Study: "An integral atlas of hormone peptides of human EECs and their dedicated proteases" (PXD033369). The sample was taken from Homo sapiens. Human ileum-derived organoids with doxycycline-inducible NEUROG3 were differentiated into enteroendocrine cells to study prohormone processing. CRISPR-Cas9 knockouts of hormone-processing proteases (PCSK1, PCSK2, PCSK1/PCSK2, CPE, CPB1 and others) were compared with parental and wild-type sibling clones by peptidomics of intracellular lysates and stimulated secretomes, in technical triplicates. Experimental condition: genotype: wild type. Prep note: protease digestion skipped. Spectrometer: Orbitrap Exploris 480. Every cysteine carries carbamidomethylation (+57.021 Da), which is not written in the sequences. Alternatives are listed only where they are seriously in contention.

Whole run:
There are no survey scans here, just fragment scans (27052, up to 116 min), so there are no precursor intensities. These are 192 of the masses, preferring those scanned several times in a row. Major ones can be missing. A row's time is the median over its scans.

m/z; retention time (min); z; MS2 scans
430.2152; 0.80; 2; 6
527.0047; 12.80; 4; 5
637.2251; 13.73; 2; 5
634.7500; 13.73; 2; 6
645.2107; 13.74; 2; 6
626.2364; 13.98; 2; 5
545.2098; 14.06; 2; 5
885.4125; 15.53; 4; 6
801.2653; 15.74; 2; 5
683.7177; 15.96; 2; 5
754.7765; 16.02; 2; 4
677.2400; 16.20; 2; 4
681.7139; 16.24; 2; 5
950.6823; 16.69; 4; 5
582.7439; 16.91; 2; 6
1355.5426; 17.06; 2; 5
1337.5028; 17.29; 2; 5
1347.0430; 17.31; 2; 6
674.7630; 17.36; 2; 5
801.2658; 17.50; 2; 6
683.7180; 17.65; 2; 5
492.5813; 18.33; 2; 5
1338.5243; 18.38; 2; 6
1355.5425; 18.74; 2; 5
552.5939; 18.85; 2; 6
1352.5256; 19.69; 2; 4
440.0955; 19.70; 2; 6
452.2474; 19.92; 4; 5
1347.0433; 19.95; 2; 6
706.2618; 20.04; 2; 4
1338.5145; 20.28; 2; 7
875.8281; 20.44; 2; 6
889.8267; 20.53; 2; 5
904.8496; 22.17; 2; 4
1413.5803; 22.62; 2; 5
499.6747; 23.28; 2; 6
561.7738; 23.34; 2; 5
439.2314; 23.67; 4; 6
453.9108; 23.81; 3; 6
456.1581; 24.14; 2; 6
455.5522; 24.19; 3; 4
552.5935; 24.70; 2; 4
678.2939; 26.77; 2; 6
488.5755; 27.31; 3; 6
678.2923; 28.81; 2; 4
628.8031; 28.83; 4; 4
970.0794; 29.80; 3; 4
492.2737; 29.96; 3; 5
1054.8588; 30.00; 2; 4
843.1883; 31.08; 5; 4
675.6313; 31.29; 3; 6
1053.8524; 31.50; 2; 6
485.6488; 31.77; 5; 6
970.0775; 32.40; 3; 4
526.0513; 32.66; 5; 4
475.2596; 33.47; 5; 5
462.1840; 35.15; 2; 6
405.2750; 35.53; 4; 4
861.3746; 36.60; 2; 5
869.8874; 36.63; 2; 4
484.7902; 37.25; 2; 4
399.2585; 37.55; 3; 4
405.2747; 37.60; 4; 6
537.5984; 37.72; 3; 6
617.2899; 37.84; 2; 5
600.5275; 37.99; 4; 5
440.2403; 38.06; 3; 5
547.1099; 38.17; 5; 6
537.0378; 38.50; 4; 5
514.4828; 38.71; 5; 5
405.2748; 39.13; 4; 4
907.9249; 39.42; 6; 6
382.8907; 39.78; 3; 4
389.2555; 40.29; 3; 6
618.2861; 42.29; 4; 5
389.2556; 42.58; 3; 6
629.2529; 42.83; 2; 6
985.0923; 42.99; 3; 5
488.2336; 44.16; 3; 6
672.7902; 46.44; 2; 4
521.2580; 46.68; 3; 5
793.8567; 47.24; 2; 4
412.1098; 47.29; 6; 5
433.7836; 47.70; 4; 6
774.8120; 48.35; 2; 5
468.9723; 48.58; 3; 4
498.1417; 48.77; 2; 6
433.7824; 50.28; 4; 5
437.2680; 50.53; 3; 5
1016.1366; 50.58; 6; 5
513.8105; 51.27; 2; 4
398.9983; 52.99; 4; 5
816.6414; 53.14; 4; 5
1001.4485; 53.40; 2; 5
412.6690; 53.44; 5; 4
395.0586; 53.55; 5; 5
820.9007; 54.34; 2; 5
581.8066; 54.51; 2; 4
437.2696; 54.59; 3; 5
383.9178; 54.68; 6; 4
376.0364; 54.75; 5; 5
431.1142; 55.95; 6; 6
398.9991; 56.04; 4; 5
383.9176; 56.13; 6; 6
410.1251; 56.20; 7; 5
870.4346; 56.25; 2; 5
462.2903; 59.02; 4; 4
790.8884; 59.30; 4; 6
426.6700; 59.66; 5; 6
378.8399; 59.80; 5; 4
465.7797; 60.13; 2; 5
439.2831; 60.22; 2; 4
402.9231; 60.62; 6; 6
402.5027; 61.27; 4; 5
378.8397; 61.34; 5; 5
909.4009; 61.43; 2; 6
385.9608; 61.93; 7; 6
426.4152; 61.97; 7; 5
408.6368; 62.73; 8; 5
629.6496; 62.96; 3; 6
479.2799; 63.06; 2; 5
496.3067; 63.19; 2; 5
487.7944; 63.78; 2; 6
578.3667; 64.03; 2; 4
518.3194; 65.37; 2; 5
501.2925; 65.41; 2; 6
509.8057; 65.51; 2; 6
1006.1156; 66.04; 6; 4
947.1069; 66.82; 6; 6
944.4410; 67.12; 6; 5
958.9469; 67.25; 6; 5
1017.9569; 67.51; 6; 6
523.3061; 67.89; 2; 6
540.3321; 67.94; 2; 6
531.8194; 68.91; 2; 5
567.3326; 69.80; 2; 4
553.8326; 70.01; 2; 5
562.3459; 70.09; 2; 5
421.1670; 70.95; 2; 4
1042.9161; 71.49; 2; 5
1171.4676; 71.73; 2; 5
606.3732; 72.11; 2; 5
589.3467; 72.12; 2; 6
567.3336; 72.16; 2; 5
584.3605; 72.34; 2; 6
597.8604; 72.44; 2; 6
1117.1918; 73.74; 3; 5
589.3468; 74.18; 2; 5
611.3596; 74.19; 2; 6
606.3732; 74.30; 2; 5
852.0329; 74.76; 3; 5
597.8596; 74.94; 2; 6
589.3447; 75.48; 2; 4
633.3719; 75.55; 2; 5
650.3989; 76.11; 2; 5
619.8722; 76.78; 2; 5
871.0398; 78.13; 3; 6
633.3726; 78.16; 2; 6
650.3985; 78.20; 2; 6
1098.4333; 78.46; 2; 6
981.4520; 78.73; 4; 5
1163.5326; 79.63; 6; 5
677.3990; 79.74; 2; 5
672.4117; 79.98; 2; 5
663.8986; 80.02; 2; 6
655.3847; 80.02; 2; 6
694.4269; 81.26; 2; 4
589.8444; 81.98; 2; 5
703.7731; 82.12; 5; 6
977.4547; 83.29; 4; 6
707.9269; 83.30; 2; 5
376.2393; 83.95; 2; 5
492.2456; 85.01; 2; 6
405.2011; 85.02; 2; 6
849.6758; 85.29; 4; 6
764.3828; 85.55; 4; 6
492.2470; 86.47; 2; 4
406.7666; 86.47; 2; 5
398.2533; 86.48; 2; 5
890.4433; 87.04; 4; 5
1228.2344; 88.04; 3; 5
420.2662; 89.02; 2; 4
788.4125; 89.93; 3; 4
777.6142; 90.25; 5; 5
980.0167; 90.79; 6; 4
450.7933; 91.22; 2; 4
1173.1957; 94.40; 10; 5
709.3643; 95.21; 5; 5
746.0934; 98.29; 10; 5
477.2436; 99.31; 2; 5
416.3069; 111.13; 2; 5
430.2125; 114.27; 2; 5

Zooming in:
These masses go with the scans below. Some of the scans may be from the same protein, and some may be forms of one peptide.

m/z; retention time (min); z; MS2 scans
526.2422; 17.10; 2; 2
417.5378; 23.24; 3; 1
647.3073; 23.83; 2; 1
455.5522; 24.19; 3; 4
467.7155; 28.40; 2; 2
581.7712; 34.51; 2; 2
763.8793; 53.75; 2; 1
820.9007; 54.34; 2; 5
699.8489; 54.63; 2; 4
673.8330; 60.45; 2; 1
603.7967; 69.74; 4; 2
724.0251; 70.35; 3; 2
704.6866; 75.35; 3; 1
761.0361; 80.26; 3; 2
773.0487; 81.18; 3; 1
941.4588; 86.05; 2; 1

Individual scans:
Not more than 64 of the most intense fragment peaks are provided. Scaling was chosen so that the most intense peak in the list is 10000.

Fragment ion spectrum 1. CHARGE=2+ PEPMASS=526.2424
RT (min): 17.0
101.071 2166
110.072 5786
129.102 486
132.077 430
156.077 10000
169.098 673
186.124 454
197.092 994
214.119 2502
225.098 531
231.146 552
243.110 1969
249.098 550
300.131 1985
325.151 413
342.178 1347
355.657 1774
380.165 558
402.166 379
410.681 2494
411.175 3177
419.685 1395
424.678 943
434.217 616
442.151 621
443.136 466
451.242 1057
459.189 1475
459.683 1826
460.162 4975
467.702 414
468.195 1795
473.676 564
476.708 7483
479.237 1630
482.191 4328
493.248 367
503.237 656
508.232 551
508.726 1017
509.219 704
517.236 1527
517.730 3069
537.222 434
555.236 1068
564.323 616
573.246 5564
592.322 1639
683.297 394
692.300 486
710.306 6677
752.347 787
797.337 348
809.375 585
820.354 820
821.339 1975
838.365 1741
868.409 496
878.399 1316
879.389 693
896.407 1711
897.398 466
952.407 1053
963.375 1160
Potential peptides:
#1 VNQHLCGSH [0.99]
Matched peaks:
ion	m/z
y1	156.077
y8++	476.708
y6	710.306
imm(H)	110.072
y5	573.246
y4	460.162
y7-NH3++	411.175
precursor-NH3++	517.730
b2	214.119
y7-H2O++	410.681
imm(Q)	101.071
y3	300.131
y7-NH3	821.339
y2	243.110
y8-NH3++	468.195
y6++	355.657
y7	838.365
b8	896.407
b5	592.322
b4	479.237
precursor-H2O++	517.236
y7++	419.685
b3	342.178
b8-H2O	878.399
y5-H2O	555.236
a4	451.242
y8	952.407
b2-NH3	197.092
y7-H2O	820.354
b6	752.347
b8-NH3	879.389
y4-H2O	442.151
a5	564.323
b7	809.375
y2-H2O	225.098
a8	868.409
y6-H2O	692.300
a2	186.124
y8-H2O++	467.702
b3-NH3	325.151

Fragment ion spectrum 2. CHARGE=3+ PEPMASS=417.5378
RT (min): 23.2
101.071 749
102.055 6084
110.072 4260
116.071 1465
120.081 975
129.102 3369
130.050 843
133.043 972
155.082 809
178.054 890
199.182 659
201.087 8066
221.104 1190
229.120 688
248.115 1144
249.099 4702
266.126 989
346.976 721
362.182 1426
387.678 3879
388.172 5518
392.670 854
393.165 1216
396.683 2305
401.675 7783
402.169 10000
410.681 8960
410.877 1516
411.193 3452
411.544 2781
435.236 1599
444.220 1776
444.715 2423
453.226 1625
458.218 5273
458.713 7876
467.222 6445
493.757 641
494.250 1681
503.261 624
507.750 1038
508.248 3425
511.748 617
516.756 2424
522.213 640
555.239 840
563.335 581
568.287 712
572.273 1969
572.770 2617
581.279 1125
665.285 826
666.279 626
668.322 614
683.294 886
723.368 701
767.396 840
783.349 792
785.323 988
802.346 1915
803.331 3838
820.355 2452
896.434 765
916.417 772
Potential peptides:
#1 QHLCGSHLVEA [0.99]
Matched peaks:
ion	m/z
b7-NH3++	402.169
b7++	410.681
y2-H2O	201.087
b8-NH3++	458.713
b7-H2O++	401.675
b8++	467.222
imm(E)	102.055
b8-H2O++	458.218
b2-NH3	249.099
imm(H)	110.072
b7-NH3	803.331
b9-NH3++	508.248
b10-NH3++	572.770
b7	820.355
b9++	516.756
b10-H2O++	572.273
b7-H2O	802.346
b3-NH3	362.182
b2-H2O	248.115
b10++	581.279
b9-H2O++	507.750
b2	266.126
imm(C(cam))	133.043
b6	683.294
b6-H2O	665.285
b8-NH3	916.417
a1	101.071
internal VE	229.120
b4-NH3	522.213

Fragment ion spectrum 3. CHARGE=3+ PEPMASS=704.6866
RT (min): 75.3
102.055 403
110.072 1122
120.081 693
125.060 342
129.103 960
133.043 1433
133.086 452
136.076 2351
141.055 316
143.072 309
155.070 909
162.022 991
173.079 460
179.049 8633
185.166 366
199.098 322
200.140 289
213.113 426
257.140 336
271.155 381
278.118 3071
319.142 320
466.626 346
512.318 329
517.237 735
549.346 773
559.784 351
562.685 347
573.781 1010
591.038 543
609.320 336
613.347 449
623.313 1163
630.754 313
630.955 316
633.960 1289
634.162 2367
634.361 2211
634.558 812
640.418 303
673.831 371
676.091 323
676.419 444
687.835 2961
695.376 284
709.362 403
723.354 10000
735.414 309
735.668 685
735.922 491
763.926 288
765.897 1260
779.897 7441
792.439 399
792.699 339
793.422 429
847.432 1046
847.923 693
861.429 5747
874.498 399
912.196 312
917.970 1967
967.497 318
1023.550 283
Potential peptides:
#1 VNQHLCGSHLVEALYLVC [0.99]
Matched peaks:
ion	m/z
b13++	723.354
y1	179.049
b14++	779.897
b15++	861.429
y2	278.118
b12++	687.835
imm(Y)	136.076
b16++	917.970
imm(C(cam))	133.043
b11++	623.313
imm(H)	110.072
b10++	573.781
b9++	517.237
imm(E)	102.055
b17++	967.497

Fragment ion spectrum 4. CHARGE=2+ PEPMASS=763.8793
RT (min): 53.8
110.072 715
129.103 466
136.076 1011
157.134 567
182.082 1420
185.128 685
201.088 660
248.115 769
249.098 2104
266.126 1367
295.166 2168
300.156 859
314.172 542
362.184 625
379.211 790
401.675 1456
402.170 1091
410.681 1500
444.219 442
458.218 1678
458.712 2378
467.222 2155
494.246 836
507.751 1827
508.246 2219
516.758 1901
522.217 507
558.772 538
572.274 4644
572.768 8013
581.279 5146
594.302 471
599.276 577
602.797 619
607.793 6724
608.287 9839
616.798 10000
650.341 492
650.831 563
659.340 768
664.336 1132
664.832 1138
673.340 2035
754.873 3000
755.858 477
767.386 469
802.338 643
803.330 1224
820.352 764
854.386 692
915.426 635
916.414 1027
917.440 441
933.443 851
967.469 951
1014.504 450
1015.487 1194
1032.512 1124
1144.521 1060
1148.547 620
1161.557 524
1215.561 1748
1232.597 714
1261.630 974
Relative to scan 2, the neutral mass is about 276.15 Da heavier. The peaks in common include that scan's b2, b7, b7++, b8++, b9++ and b10++.
Potential peptides:
#1 QHLCGSHLVEALY [0.99]
Matched peaks:
ion	m/z
b11++	616.798
b11-NH3++	608.287
b10-NH3++	572.768
b11-H2O++	607.793
b10++	581.279
b10-H2O++	572.274
precursor-H2O++	754.873
b8-NH3++	458.712
b9-NH3++	508.246
y2	295.166
b8++	467.222
b2-NH3	249.098
b12++	673.340
b9++	516.758
b9-H2O++	507.751
b11-NH3	1215.561
b8-H2O++	458.218
b7++	410.681
b7-H2O++	401.675
y1	182.082
b2	266.126
b7-NH3	803.330
b9-NH3	1015.487
b12-NH3++	664.832
b12-H2O++	664.336
b9	1032.512
b7-NH3++	402.170
b10-NH3	1144.521
b8-NH3	916.414
imm(Y)	136.076
y11	1261.630
internal VEA	300.156
b8	933.443
b3	379.211
b2-H2O	248.115
b7	820.352
imm(H)	110.072
b11	1232.597
internal AL	185.128
internal EA	201.088
b7-H2O	802.338
b8-H2O	915.426
b3-NH3	362.184
y10	1148.547
internal AL-CO	157.134
internal EAL	314.172
b10	1161.557
b4-NH3	522.217
b9-H2O	1014.504

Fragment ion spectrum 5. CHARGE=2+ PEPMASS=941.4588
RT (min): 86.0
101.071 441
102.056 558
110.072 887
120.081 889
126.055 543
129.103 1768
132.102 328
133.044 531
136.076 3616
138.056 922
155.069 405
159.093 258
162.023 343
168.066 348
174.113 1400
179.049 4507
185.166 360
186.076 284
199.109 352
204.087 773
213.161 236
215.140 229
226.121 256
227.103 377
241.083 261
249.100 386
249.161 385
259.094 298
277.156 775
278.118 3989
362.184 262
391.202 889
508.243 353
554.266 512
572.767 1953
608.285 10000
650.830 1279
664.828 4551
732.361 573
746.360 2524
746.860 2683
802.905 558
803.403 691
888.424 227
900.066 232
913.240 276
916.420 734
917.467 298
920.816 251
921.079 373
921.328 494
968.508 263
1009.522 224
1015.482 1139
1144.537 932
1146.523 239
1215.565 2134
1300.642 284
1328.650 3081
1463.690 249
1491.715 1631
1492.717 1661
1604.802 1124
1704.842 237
Relative to scan 3, the neutral mass is about 230.13 Da lighter. Recurring here: scan 3's y1 and y2. Moved by the same mass, divided by the ion's charge: that scan's b11++ to 508.243 (b9++ here), b12++ to 572.767 (b10++ here), b13++ to 608.285 (b11++ here), b14++ to 664.828 (b12++ here), b15++ to 746.360 (b13++ here).
Potential peptides:
#1 [Gln->pyro-Glu]-QHLCGSHLVEALYLVC [0.99]
Matched peaks:
ion	m/z
b11++	608.285
b12++	664.828
y1	179.049
y2	278.118
imm(Y)	136.076
b12	1328.650
b13++ M+1	746.860
b13++	746.360
b11	1215.565
b10++	572.767
b13 M+1	1492.717
b13	1491.715
b9	1015.482
b14	1604.802
y3	391.202
imm(H)	110.072
internal LY	277.156
b8	916.420
b14++ M+1	803.403
b14++	802.905
imm(E)	102.056
imm(C(cam))	133.044
y4	554.266
imm(Q)	101.071
b2	249.100
internal LY-CO	249.161
internal LV-CO	185.166
b9++	508.243
b3	362.184
internal LV	213.161
a8	888.424

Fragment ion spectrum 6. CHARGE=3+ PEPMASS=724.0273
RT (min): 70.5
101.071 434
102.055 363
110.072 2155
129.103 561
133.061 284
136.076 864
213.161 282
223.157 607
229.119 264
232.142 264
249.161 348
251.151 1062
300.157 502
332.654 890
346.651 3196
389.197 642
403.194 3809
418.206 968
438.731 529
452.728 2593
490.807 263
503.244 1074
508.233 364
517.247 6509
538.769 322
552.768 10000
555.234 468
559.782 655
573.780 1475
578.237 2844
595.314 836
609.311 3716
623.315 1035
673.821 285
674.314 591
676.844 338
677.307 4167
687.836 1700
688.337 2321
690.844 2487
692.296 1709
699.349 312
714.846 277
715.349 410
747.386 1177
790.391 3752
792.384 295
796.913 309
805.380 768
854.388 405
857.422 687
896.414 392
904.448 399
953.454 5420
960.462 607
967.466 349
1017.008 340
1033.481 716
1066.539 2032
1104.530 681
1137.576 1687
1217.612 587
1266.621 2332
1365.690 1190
Potential peptides:
#1 HLCGSHLVEALYLVCGERG [0.99]
Matched peaks:
ion	m/z
b10++	552.768
b9++	517.247
y8	953.454
y6	677.307
b7++	403.194
y7	790.391
b11++	609.311
b6++	346.651
y5	578.237
b8++	452.728
b12++	690.844
y11	1266.621
imm(H)	110.072
y9	1066.539
b6	692.296
y10	1137.576
y12	1365.690
b13++	747.386
b2	251.151
y4	418.206
imm(Y)	136.076
b7	805.380
b10	1104.530
y17++	960.462
a2	223.157
b11	1217.612
internal VEA	300.157
b5	555.234
b8	904.448
imm(E)	102.055
y18++	1017.008
b14++	796.913
internal LV	213.161
y2	232.142
internal VE	229.119

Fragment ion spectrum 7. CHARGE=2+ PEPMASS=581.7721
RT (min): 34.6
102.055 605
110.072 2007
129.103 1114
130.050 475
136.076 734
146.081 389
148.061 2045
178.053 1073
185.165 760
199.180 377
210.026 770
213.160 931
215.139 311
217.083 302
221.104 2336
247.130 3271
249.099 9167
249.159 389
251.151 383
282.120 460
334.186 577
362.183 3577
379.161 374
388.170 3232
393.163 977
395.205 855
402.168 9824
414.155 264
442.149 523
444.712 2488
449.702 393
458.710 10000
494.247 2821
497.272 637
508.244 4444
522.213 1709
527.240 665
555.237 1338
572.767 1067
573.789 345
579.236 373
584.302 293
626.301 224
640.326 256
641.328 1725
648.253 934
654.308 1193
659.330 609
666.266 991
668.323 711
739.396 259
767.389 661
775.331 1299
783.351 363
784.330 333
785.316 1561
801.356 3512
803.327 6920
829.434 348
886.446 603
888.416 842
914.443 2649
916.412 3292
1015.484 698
Relative to scan 5, the neutral mass is about 719.37 Da lighter. The peaks in common include that scan's b2, b3, b8, b9 and b9++.
Potential peptides:
#1 [Gln->pyro-Glu]-QHLCGSHLVE [0.99]
Matched peaks:
ion	m/z
b8++	458.710
b7++	402.168
b2	249.099
b7	803.327
b9++	508.244
b3	362.183
y7	801.356
b8	916.412
y2	247.130
y8	914.443
a2	221.104
y1	148.061
imm(H)	110.072
y6	641.328
b4	522.213
b7-H2O	785.316
a7	775.331
precursor-H2O++	572.767
b6	666.266
b7-H2O++	393.163
b6-H2O	648.253
internal LV	213.160
internal GSHL	395.205
a8	888.416
internal LV-CO	185.165
b9	1015.484
y4	497.272
imm(E)	102.055
a3	334.186
internal CGSH	442.149
y1-H2O	130.050
internal GSH	282.120
b8-H2O++	449.702
internal HL	251.151
b5	579.236
y7-H2O	783.351
y5	584.302

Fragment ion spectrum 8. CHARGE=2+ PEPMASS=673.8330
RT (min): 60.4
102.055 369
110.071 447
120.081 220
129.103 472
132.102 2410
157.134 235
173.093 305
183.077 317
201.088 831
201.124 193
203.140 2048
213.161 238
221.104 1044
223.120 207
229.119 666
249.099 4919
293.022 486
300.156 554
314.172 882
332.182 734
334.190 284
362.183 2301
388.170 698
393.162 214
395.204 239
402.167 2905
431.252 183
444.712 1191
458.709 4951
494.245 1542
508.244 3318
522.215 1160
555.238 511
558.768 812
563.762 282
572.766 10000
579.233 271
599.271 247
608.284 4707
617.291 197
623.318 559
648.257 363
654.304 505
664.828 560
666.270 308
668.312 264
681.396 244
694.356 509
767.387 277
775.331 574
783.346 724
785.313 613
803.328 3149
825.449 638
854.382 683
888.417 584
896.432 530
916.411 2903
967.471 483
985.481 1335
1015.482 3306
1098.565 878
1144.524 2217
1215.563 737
Against scan 7, the neutral mass is about 184.12 Da heavier. Shared peaks include scan 7's b5, b6, b7, b7++, b8, b8++, b9 and b9++. Shifted by that mass: that scan's y1 to 332.182 (y3 here), y2 to 431.252 (y4 here), y4 to 681.396 (y6 here), y6 to 825.449 (y8 here), y7 to 985.481 (y9 here).
Potential peptides:
#1 [Gln->pyro-Glu]-QHLCGSHLVEAL [0.99]
Matched peaks:
ion	m/z
b10++	572.766
b8++	458.709
b2	249.099
b11++	608.284
b9++	508.244
b9	1015.482
b7	803.328
b7++	402.167
b8	916.411
y1	132.102
b3	362.183
b10	1144.524
y2	203.140
y9	985.481
b4	522.215
a2	221.104
y3-H2O	314.172
y10	1098.565
internal EA	201.088
b11	1215.563
y3	332.182
internal VE	229.119
y8	825.449
b7-H2O	785.313
a8	888.417
a7	775.331
precursor-H2O++	664.828
internal VEA	300.156
y9-H2O	967.471
imm(H)	110.071
imm(E)	102.055
b6-H2O	648.257
internal EA-H2O	183.077
b6	666.270
internal EA-CO	173.093
a3	334.190
b10-H2O++	563.762
b5	579.233
y6	681.396
internal GSHL	395.204
internal LV	213.161
b7-H2O++	393.162
internal VE-CO	201.124
y4	431.252

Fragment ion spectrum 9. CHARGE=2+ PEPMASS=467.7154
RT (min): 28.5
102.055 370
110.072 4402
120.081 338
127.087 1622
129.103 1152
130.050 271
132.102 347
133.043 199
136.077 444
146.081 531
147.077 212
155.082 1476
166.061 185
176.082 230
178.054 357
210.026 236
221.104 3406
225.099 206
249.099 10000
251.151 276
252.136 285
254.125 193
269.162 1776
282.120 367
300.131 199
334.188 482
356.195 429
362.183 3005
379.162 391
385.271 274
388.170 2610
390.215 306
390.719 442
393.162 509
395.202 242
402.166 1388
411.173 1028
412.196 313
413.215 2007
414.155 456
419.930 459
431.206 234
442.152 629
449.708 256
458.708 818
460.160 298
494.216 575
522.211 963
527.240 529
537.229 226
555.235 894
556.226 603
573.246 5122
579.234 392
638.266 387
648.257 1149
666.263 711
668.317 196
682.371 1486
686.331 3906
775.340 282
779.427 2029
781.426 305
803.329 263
Relative to scan 7, this peptide measures about 228.11 Da lighter. The peaks in common include that scan's b2, b3, b4, b5, b6, b7 and b7++. Moved by the same mass: scan 7's y4 to 269.162 (y2 here), y5 to 356.195 (y3 here), y6 to 413.215 (y4 here), y7 to 573.246 (y5 here), y8 to 686.331 (y6 here).
Potential peptides:
#1 [Gln->pyro-Glu]-QHLCGSHL [0.99]
Matched peaks:
ion	m/z
b2	249.099
y5	573.246
imm(H)	110.072
y6	686.331
a2	221.104
b3	362.183
y4	413.215
y2	269.162
b7++	402.166
b6-H2O	648.257
b4	522.211
y5-H2O	555.235
precursor-H2O++	458.708
b6	666.263
internal CGSH	442.152
a4	494.216
b7-H2O++	393.162
a3	334.188
y3	356.195
b5	579.234
internal GSH	282.120
y1	132.102
y7++	412.196
y2-H2O	251.151
b7	803.329
y4-H2O	395.202
internal SH	225.099
imm(C(cam))	133.043
y6-H2O	668.317

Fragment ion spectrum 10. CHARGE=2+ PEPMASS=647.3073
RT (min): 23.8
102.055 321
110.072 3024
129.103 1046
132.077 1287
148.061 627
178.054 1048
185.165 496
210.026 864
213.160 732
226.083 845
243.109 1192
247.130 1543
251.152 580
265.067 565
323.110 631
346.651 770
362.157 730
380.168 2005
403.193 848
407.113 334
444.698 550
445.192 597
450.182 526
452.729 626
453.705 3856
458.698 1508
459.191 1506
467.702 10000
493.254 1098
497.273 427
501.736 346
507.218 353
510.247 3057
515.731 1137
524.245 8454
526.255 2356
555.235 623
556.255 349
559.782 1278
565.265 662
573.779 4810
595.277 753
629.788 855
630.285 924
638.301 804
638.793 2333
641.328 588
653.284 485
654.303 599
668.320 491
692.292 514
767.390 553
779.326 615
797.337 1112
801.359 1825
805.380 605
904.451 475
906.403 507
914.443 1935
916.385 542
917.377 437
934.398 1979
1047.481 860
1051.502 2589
Against scan 7, this peptide measures about 131.07 Da heavier. Recurring here: scan 7's y1, y2, y4, y6, y7 and y8. Moved by the same mass: that scan's b2 to 380.168 (b3 here), b3 to 493.254 (b4 here), b4 to 653.284 (b5 here), b6 to 797.337 (b7 here), b7 to 934.398 (b8 here).
Potential peptides:
#1 NQHLCGSHLVE [0.99]
Matched peaks:
ion	m/z
b8++	467.702
b9++	524.245
b10++	573.779
imm(H)	110.072
y9	1051.502
y9++	526.255
precursor-NH3++	638.793
b3	380.168
b8	934.398
y8	914.443
y7	801.359
y2	247.130
b8-H2O++	458.698
b8-NH3++	459.191
b2	243.109
b9-NH3++	515.731
b7	797.337
b4	493.254
b9	1047.481
b2-NH3	226.083
precursor-H2O++	638.301
b6-H2O++	346.651
internal LV	213.160
b3-H2O	362.157
b10-NH3++	565.265
y1	148.061
b7-H2O	779.326
y6	641.328
internal HL	251.152
b8-H2O	916.385
b6-H2O	692.292
a8	906.403
internal LV-CO	185.165
b5	653.284
b8-NH3	917.377
y4	497.273
imm(E)	102.055

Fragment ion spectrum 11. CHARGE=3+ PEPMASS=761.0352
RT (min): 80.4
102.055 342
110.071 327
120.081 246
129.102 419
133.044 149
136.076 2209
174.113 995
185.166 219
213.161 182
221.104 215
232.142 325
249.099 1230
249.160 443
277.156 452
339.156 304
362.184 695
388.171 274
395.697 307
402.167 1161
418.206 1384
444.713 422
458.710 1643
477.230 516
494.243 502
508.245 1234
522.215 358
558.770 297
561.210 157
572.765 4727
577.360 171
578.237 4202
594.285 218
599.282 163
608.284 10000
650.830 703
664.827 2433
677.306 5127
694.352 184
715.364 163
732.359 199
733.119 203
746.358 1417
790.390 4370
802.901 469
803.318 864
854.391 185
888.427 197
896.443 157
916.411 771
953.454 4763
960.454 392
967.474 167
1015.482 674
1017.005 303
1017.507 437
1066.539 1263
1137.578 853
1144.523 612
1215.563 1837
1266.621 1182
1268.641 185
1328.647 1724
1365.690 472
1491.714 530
Against scan 5, the neutral mass is about 399.18 Da heavier. Shared peaks include that scan's b10++, b11, b11++, b12, b12++, b13, b13++ and b14++. Shifted by that mass: that scan's y1 to 578.237 (y5 here), y2 to 677.306 (y6 here), y3 to 790.390 (y7 here), y4 to 953.454 (y8 here).
Potential peptides:
#1 [Gln->pyro-Glu]-QHLCGSHLVEALYLVCGERG [0.99]
Matched peaks:
ion	m/z
b11++	608.284
y6	677.306
y8	953.454
b10++	572.765
y7	790.390
y5	578.237
b12++	664.827
imm(Y)	136.076
b11	1215.563
b12	1328.647
b8++	458.710
b13++	746.358
y4	418.206
y9	1066.539
b9++	508.245
b2	249.099
y11	1266.621
b7++	402.167
y10	1137.578
b8	916.411
b3	362.184
b9	1015.482
b10	1144.523
b13	1491.714
y8++	477.230
y12	1365.690
b14++	802.901
internal LY	277.156
internal LY-CO	249.160
y18++ M+1	1017.507
y17++	960.454
b4	522.215
imm(E)	102.055
imm(H)	110.071
y2	232.142
y7++	395.697
y6++	339.156
y18++	1017.005
internal LV-CO	185.166
a2	221.104
internal LV	213.161
b11-H2O++	599.282
y5-NH3	561.210
imm(C(cam))	133.044

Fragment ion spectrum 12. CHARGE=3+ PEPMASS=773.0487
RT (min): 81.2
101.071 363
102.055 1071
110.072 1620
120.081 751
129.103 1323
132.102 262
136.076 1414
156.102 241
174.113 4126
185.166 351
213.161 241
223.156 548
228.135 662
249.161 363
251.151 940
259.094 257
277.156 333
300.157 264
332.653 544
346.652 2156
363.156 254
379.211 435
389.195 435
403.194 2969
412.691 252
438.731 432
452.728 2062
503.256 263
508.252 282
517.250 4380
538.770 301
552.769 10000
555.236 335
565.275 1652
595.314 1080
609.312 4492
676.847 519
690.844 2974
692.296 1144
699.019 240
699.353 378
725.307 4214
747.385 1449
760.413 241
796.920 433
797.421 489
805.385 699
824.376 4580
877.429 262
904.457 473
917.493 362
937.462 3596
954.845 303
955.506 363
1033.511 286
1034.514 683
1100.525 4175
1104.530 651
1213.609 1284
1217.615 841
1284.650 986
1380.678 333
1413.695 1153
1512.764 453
Against scan 6, this peptide measures about 147.06 Da heavier. Shared peaks include that scan's b9++, b10, b10++, b11, b11++, b12++, b13++ and b14++. Moved by the same mass: that scan's y2 to 379.211 (y3 here), y4 to 565.275 (y5 here), y5 to 725.307 (y6 here), y6 to 824.376 (y7 here), y7 to 937.462 (y8 here).
Potential peptides:
#1 HLCGSHLVEALYLVCGERGF [0.99]
Matched peaks:
ion	m/z
b10++	552.769
y7	824.376
b11++	609.312
b9++	517.250
y6	725.307
y9	1100.525
y8	937.462
b12++	690.844
b7++	403.194
b6++	346.652
b8++	452.728
y5	565.275
imm(H)	110.072
b13++	747.385
imm(Y)	136.076
y10	1213.609
y12	1413.695
b6	692.296
imm(E)	102.055
y11	1284.650
b2	251.151
b11	1217.615
imm(F)	120.081
b7	805.385
b10	1104.530
a2	223.156
b14++ M+1	797.421
b8	904.457
y13	1512.764
y3	379.211
b14++	796.920
internal LY-CO	249.161
internal LV-CO	185.166
b5	555.236
internal LY	277.156
b12	1380.678
y4	508.252
internal VEA	300.157
y6++	363.156
y7++	412.691
internal LV	213.161

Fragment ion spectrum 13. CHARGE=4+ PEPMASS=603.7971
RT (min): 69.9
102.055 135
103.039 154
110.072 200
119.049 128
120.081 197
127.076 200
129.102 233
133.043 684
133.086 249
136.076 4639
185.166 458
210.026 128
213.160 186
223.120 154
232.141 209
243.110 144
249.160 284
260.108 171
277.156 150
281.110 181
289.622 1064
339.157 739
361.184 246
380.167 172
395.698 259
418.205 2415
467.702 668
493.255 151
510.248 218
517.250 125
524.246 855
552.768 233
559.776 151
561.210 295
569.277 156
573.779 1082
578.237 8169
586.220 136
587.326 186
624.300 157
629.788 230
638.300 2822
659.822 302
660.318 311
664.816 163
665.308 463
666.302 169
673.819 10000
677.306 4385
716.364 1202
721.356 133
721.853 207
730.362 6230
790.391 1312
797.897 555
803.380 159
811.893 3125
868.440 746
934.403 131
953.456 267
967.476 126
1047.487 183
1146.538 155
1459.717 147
Relative to scan 6, the neutral mass is about 242.10 Da heavier. The peaks in common include that scan's y2, y4, y5, y6, y7 and y8. Moved by the same mass, divided by the ion's charge: scan 6's b2 to 493.255 (b4 here), b6 to 934.403 (b8 here), b6++ to 467.702 (b8++ here), b7 to 1047.487 (b9 here), b7++ to 524.246 (b9++ here).
Potential peptides:
#1 NQHLCGSHLVEALYLVCGERG [0.99]
Matched peaks:
ion	m/z
b12++	673.819
y5	578.237
b13++	730.362
imm(Y)	136.076
y6	677.306
b14++	811.893
b11++	638.300
y4	418.205
y7	790.391
b10++	573.779
y5++	289.622
b9++	524.246
b15++	868.440
y6++	339.157
imm(C(cam))	133.043
b8++	467.702
b12-NH3++	665.308
internal LV-CO	185.166
y5-NH3	561.210
internal LY-CO	249.160
y8	953.456
y7++	395.698
y3	361.184
b11-NH3++	629.788
y2	232.141
b13-NH3++	721.853
imm(H)	110.072
internal LV	213.160
b9	1047.487
y5-NH3++	281.110
b3	380.167
internal VC	260.108
b12-H2O++	664.816
b14-NH3++	803.380
b4	493.255
internal LY	277.156
b13	1459.717
b2	243.110
imm(E)	102.055
b13-H2O++	721.356
b8	934.403

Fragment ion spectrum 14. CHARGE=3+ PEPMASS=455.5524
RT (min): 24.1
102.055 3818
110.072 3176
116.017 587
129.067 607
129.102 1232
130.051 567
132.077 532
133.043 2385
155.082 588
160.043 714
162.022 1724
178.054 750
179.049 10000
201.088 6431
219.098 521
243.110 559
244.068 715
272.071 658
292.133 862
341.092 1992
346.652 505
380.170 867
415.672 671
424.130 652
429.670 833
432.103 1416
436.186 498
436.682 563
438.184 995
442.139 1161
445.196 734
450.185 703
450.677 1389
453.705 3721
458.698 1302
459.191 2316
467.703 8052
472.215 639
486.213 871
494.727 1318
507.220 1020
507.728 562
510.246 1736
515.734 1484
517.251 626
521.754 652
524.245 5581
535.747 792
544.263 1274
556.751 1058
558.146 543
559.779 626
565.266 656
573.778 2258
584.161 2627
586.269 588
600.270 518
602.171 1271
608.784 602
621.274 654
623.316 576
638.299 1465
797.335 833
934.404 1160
Against scan 10, the neutral mass is about 71.04 Da heavier. Shared peaks include scan 10's b2, b3, b7, b8, b8++, b9++ and b10++. Moved by the same mass: that scan's y1 to 219.098 (y2 here).
Potential peptides:
#1 NQHLCGSHLVEA [0.99]
Matched peaks:
ion	m/z
b8++	467.703
y2-H2O	201.088
b9++	524.245
imm(E)	102.055
imm(H)	110.072
imm(C(cam))	133.043
b8-NH3++	459.191
b10++	573.778
b9-NH3++	515.734
b11++	638.299
b8-H2O++	458.698
b8	934.404
b3	380.170
b7	797.335
b10-NH3++	565.266
b2	243.110
y2	219.098
b6-H2O++	346.652

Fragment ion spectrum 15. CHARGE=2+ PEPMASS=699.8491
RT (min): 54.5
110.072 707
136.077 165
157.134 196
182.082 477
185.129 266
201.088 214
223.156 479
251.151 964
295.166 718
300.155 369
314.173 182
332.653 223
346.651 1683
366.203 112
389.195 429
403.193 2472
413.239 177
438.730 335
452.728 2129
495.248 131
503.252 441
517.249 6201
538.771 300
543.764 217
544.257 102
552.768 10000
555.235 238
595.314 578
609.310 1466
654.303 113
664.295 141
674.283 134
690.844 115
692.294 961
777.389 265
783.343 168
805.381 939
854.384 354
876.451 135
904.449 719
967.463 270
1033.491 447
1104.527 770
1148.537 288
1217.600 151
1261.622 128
Against scan 4, this peptide measures about 128.06 Da lighter. The peaks in common include scan 4's y1, y2, y10 and y11. Shifted by that mass, divided by the ion's charge: scan 4's b3 to 251.151 (b2 here), b7 to 692.294 (b6 here), b7++ to 346.651 (b6++ here), b8 to 805.381 (b7 here), b8++ to 403.193 (b7++ here).
Potential peptides:
#1 HLCGSHLVEALY [0.99]
Matched peaks:
ion	m/z
b10++	552.768
b9++	517.249
b7++	403.193
b8++	452.728
b6++	346.651
b11++	609.310
b2	251.151
b6	692.294
b7	805.381
b10	1104.527
b8	904.449
y2	295.166
imm(H)	110.072
a2	223.156
y1	182.082
b9	1033.491
internal VEA	300.155
y10	1148.537
internal AL	185.129
a7	777.389
b5	555.235
b10-H2O++	543.764
internal EA	201.088
internal AL-CO	157.134
internal EAL	314.173
internal LVEA	413.239
imm(Y)	136.077
a8	876.451
b6-H2O	674.283
y4	495.248
y11	1261.622
precursor-H2O++	690.844
y3	366.203

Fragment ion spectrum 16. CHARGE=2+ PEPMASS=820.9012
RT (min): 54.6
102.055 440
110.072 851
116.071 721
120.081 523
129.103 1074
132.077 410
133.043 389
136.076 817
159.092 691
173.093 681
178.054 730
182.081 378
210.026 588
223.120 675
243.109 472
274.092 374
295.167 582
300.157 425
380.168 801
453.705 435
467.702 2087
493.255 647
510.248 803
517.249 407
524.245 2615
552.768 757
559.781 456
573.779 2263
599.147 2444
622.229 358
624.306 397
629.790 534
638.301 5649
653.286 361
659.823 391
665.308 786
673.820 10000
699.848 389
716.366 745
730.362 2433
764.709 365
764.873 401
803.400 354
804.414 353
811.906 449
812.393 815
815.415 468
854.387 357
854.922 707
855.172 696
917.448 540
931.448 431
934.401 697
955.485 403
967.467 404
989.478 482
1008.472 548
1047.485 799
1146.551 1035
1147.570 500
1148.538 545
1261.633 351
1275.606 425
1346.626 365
Against scan 4, the neutral mass is about 114.04 Da heavier. Shared peaks include that scan's y1, y2, y10 and y11. Shifted by that mass, divided by the ion's charge: that scan's b2 to 380.168 (b3 here), b3 to 493.255 (b4 here), b7 to 934.401 (b8 here), b7++ to 467.702 (b8++ here), b8 to 1047.485 (b9 here).
Potential peptides:
#1 NQHLCGSHLVEALY [0.99]
Matched peaks:
ion	m/z
b12++	673.820
b11++	638.301
b9++	524.245
b13++	730.362
b10++	573.779
b8++	467.702
b10	1146.551
imm(H)	110.072
imm(Y)	136.076
precursor-NH3++	812.393
b3	380.168
b9	1047.485
b12-NH3++	665.308
b8	934.401
b4	493.255
y2	295.167
y10	1148.538
b11-NH3++	629.790
b2	243.109
imm(E)	102.055
internal VEA	300.157
b11	1275.606
imm(C(cam))	133.043
y12++	699.848
y1	182.081
b12	1346.626
b5	653.286
y11	1261.633

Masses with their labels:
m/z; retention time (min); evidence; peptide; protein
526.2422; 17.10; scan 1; VNQHLCGSH; INS (or a close relative)
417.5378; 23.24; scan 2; QHLCGSHLVEA; INS (or a close relative)
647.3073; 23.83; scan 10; NQHLCGSHLVE; INS (or a close relative)
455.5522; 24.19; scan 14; NQHLCGSHLVEA; INS (or a close relative)
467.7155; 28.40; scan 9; [Gln->pyro-Glu]-QHLCGSHL; INS (or a close relative)
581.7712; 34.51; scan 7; [Gln->pyro-Glu]-QHLCGSHLVE; INS (or a close relative)
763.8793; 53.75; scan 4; QHLCGSHLVEALY; INS (or a close relative)
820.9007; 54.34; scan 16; NQHLCGSHLVEALY; INS (or a close relative)
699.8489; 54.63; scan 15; HLCGSHLVEALY; INS (or a close relative)
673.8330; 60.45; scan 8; [Gln->pyro-Glu]-QHLCGSHLVEAL; INS (or a close relative)
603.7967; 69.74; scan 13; NQHLCGSHLVEALYLVCGERG; INS (or a close relative)
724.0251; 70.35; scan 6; HLCGSHLVEALYLVCGERG; INS (or a close relative)
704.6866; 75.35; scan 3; VNQHLCGSHLVEALYLVC; INS (or a close relative)
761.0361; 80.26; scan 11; [Gln->pyro-Glu]-QHLCGSHLVEALYLVCGERG; INS (or a close relative)
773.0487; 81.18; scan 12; HLCGSHLVEALYLVCGERGF; INS (or a close relative)
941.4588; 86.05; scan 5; [Gln->pyro-Glu]-QHLCGSHLVEALYLVC; INS (or a close relative)

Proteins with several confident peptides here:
- Scans 1, 2, 3, 4, 5, 6, 7, 8, 9, 10, 11, 12, 13, 14, 15 and 16: 16 peptides of Insulin (INS, P01308). These scans cover residues 26-48 of its 110 residues. Each could also come from a close relative.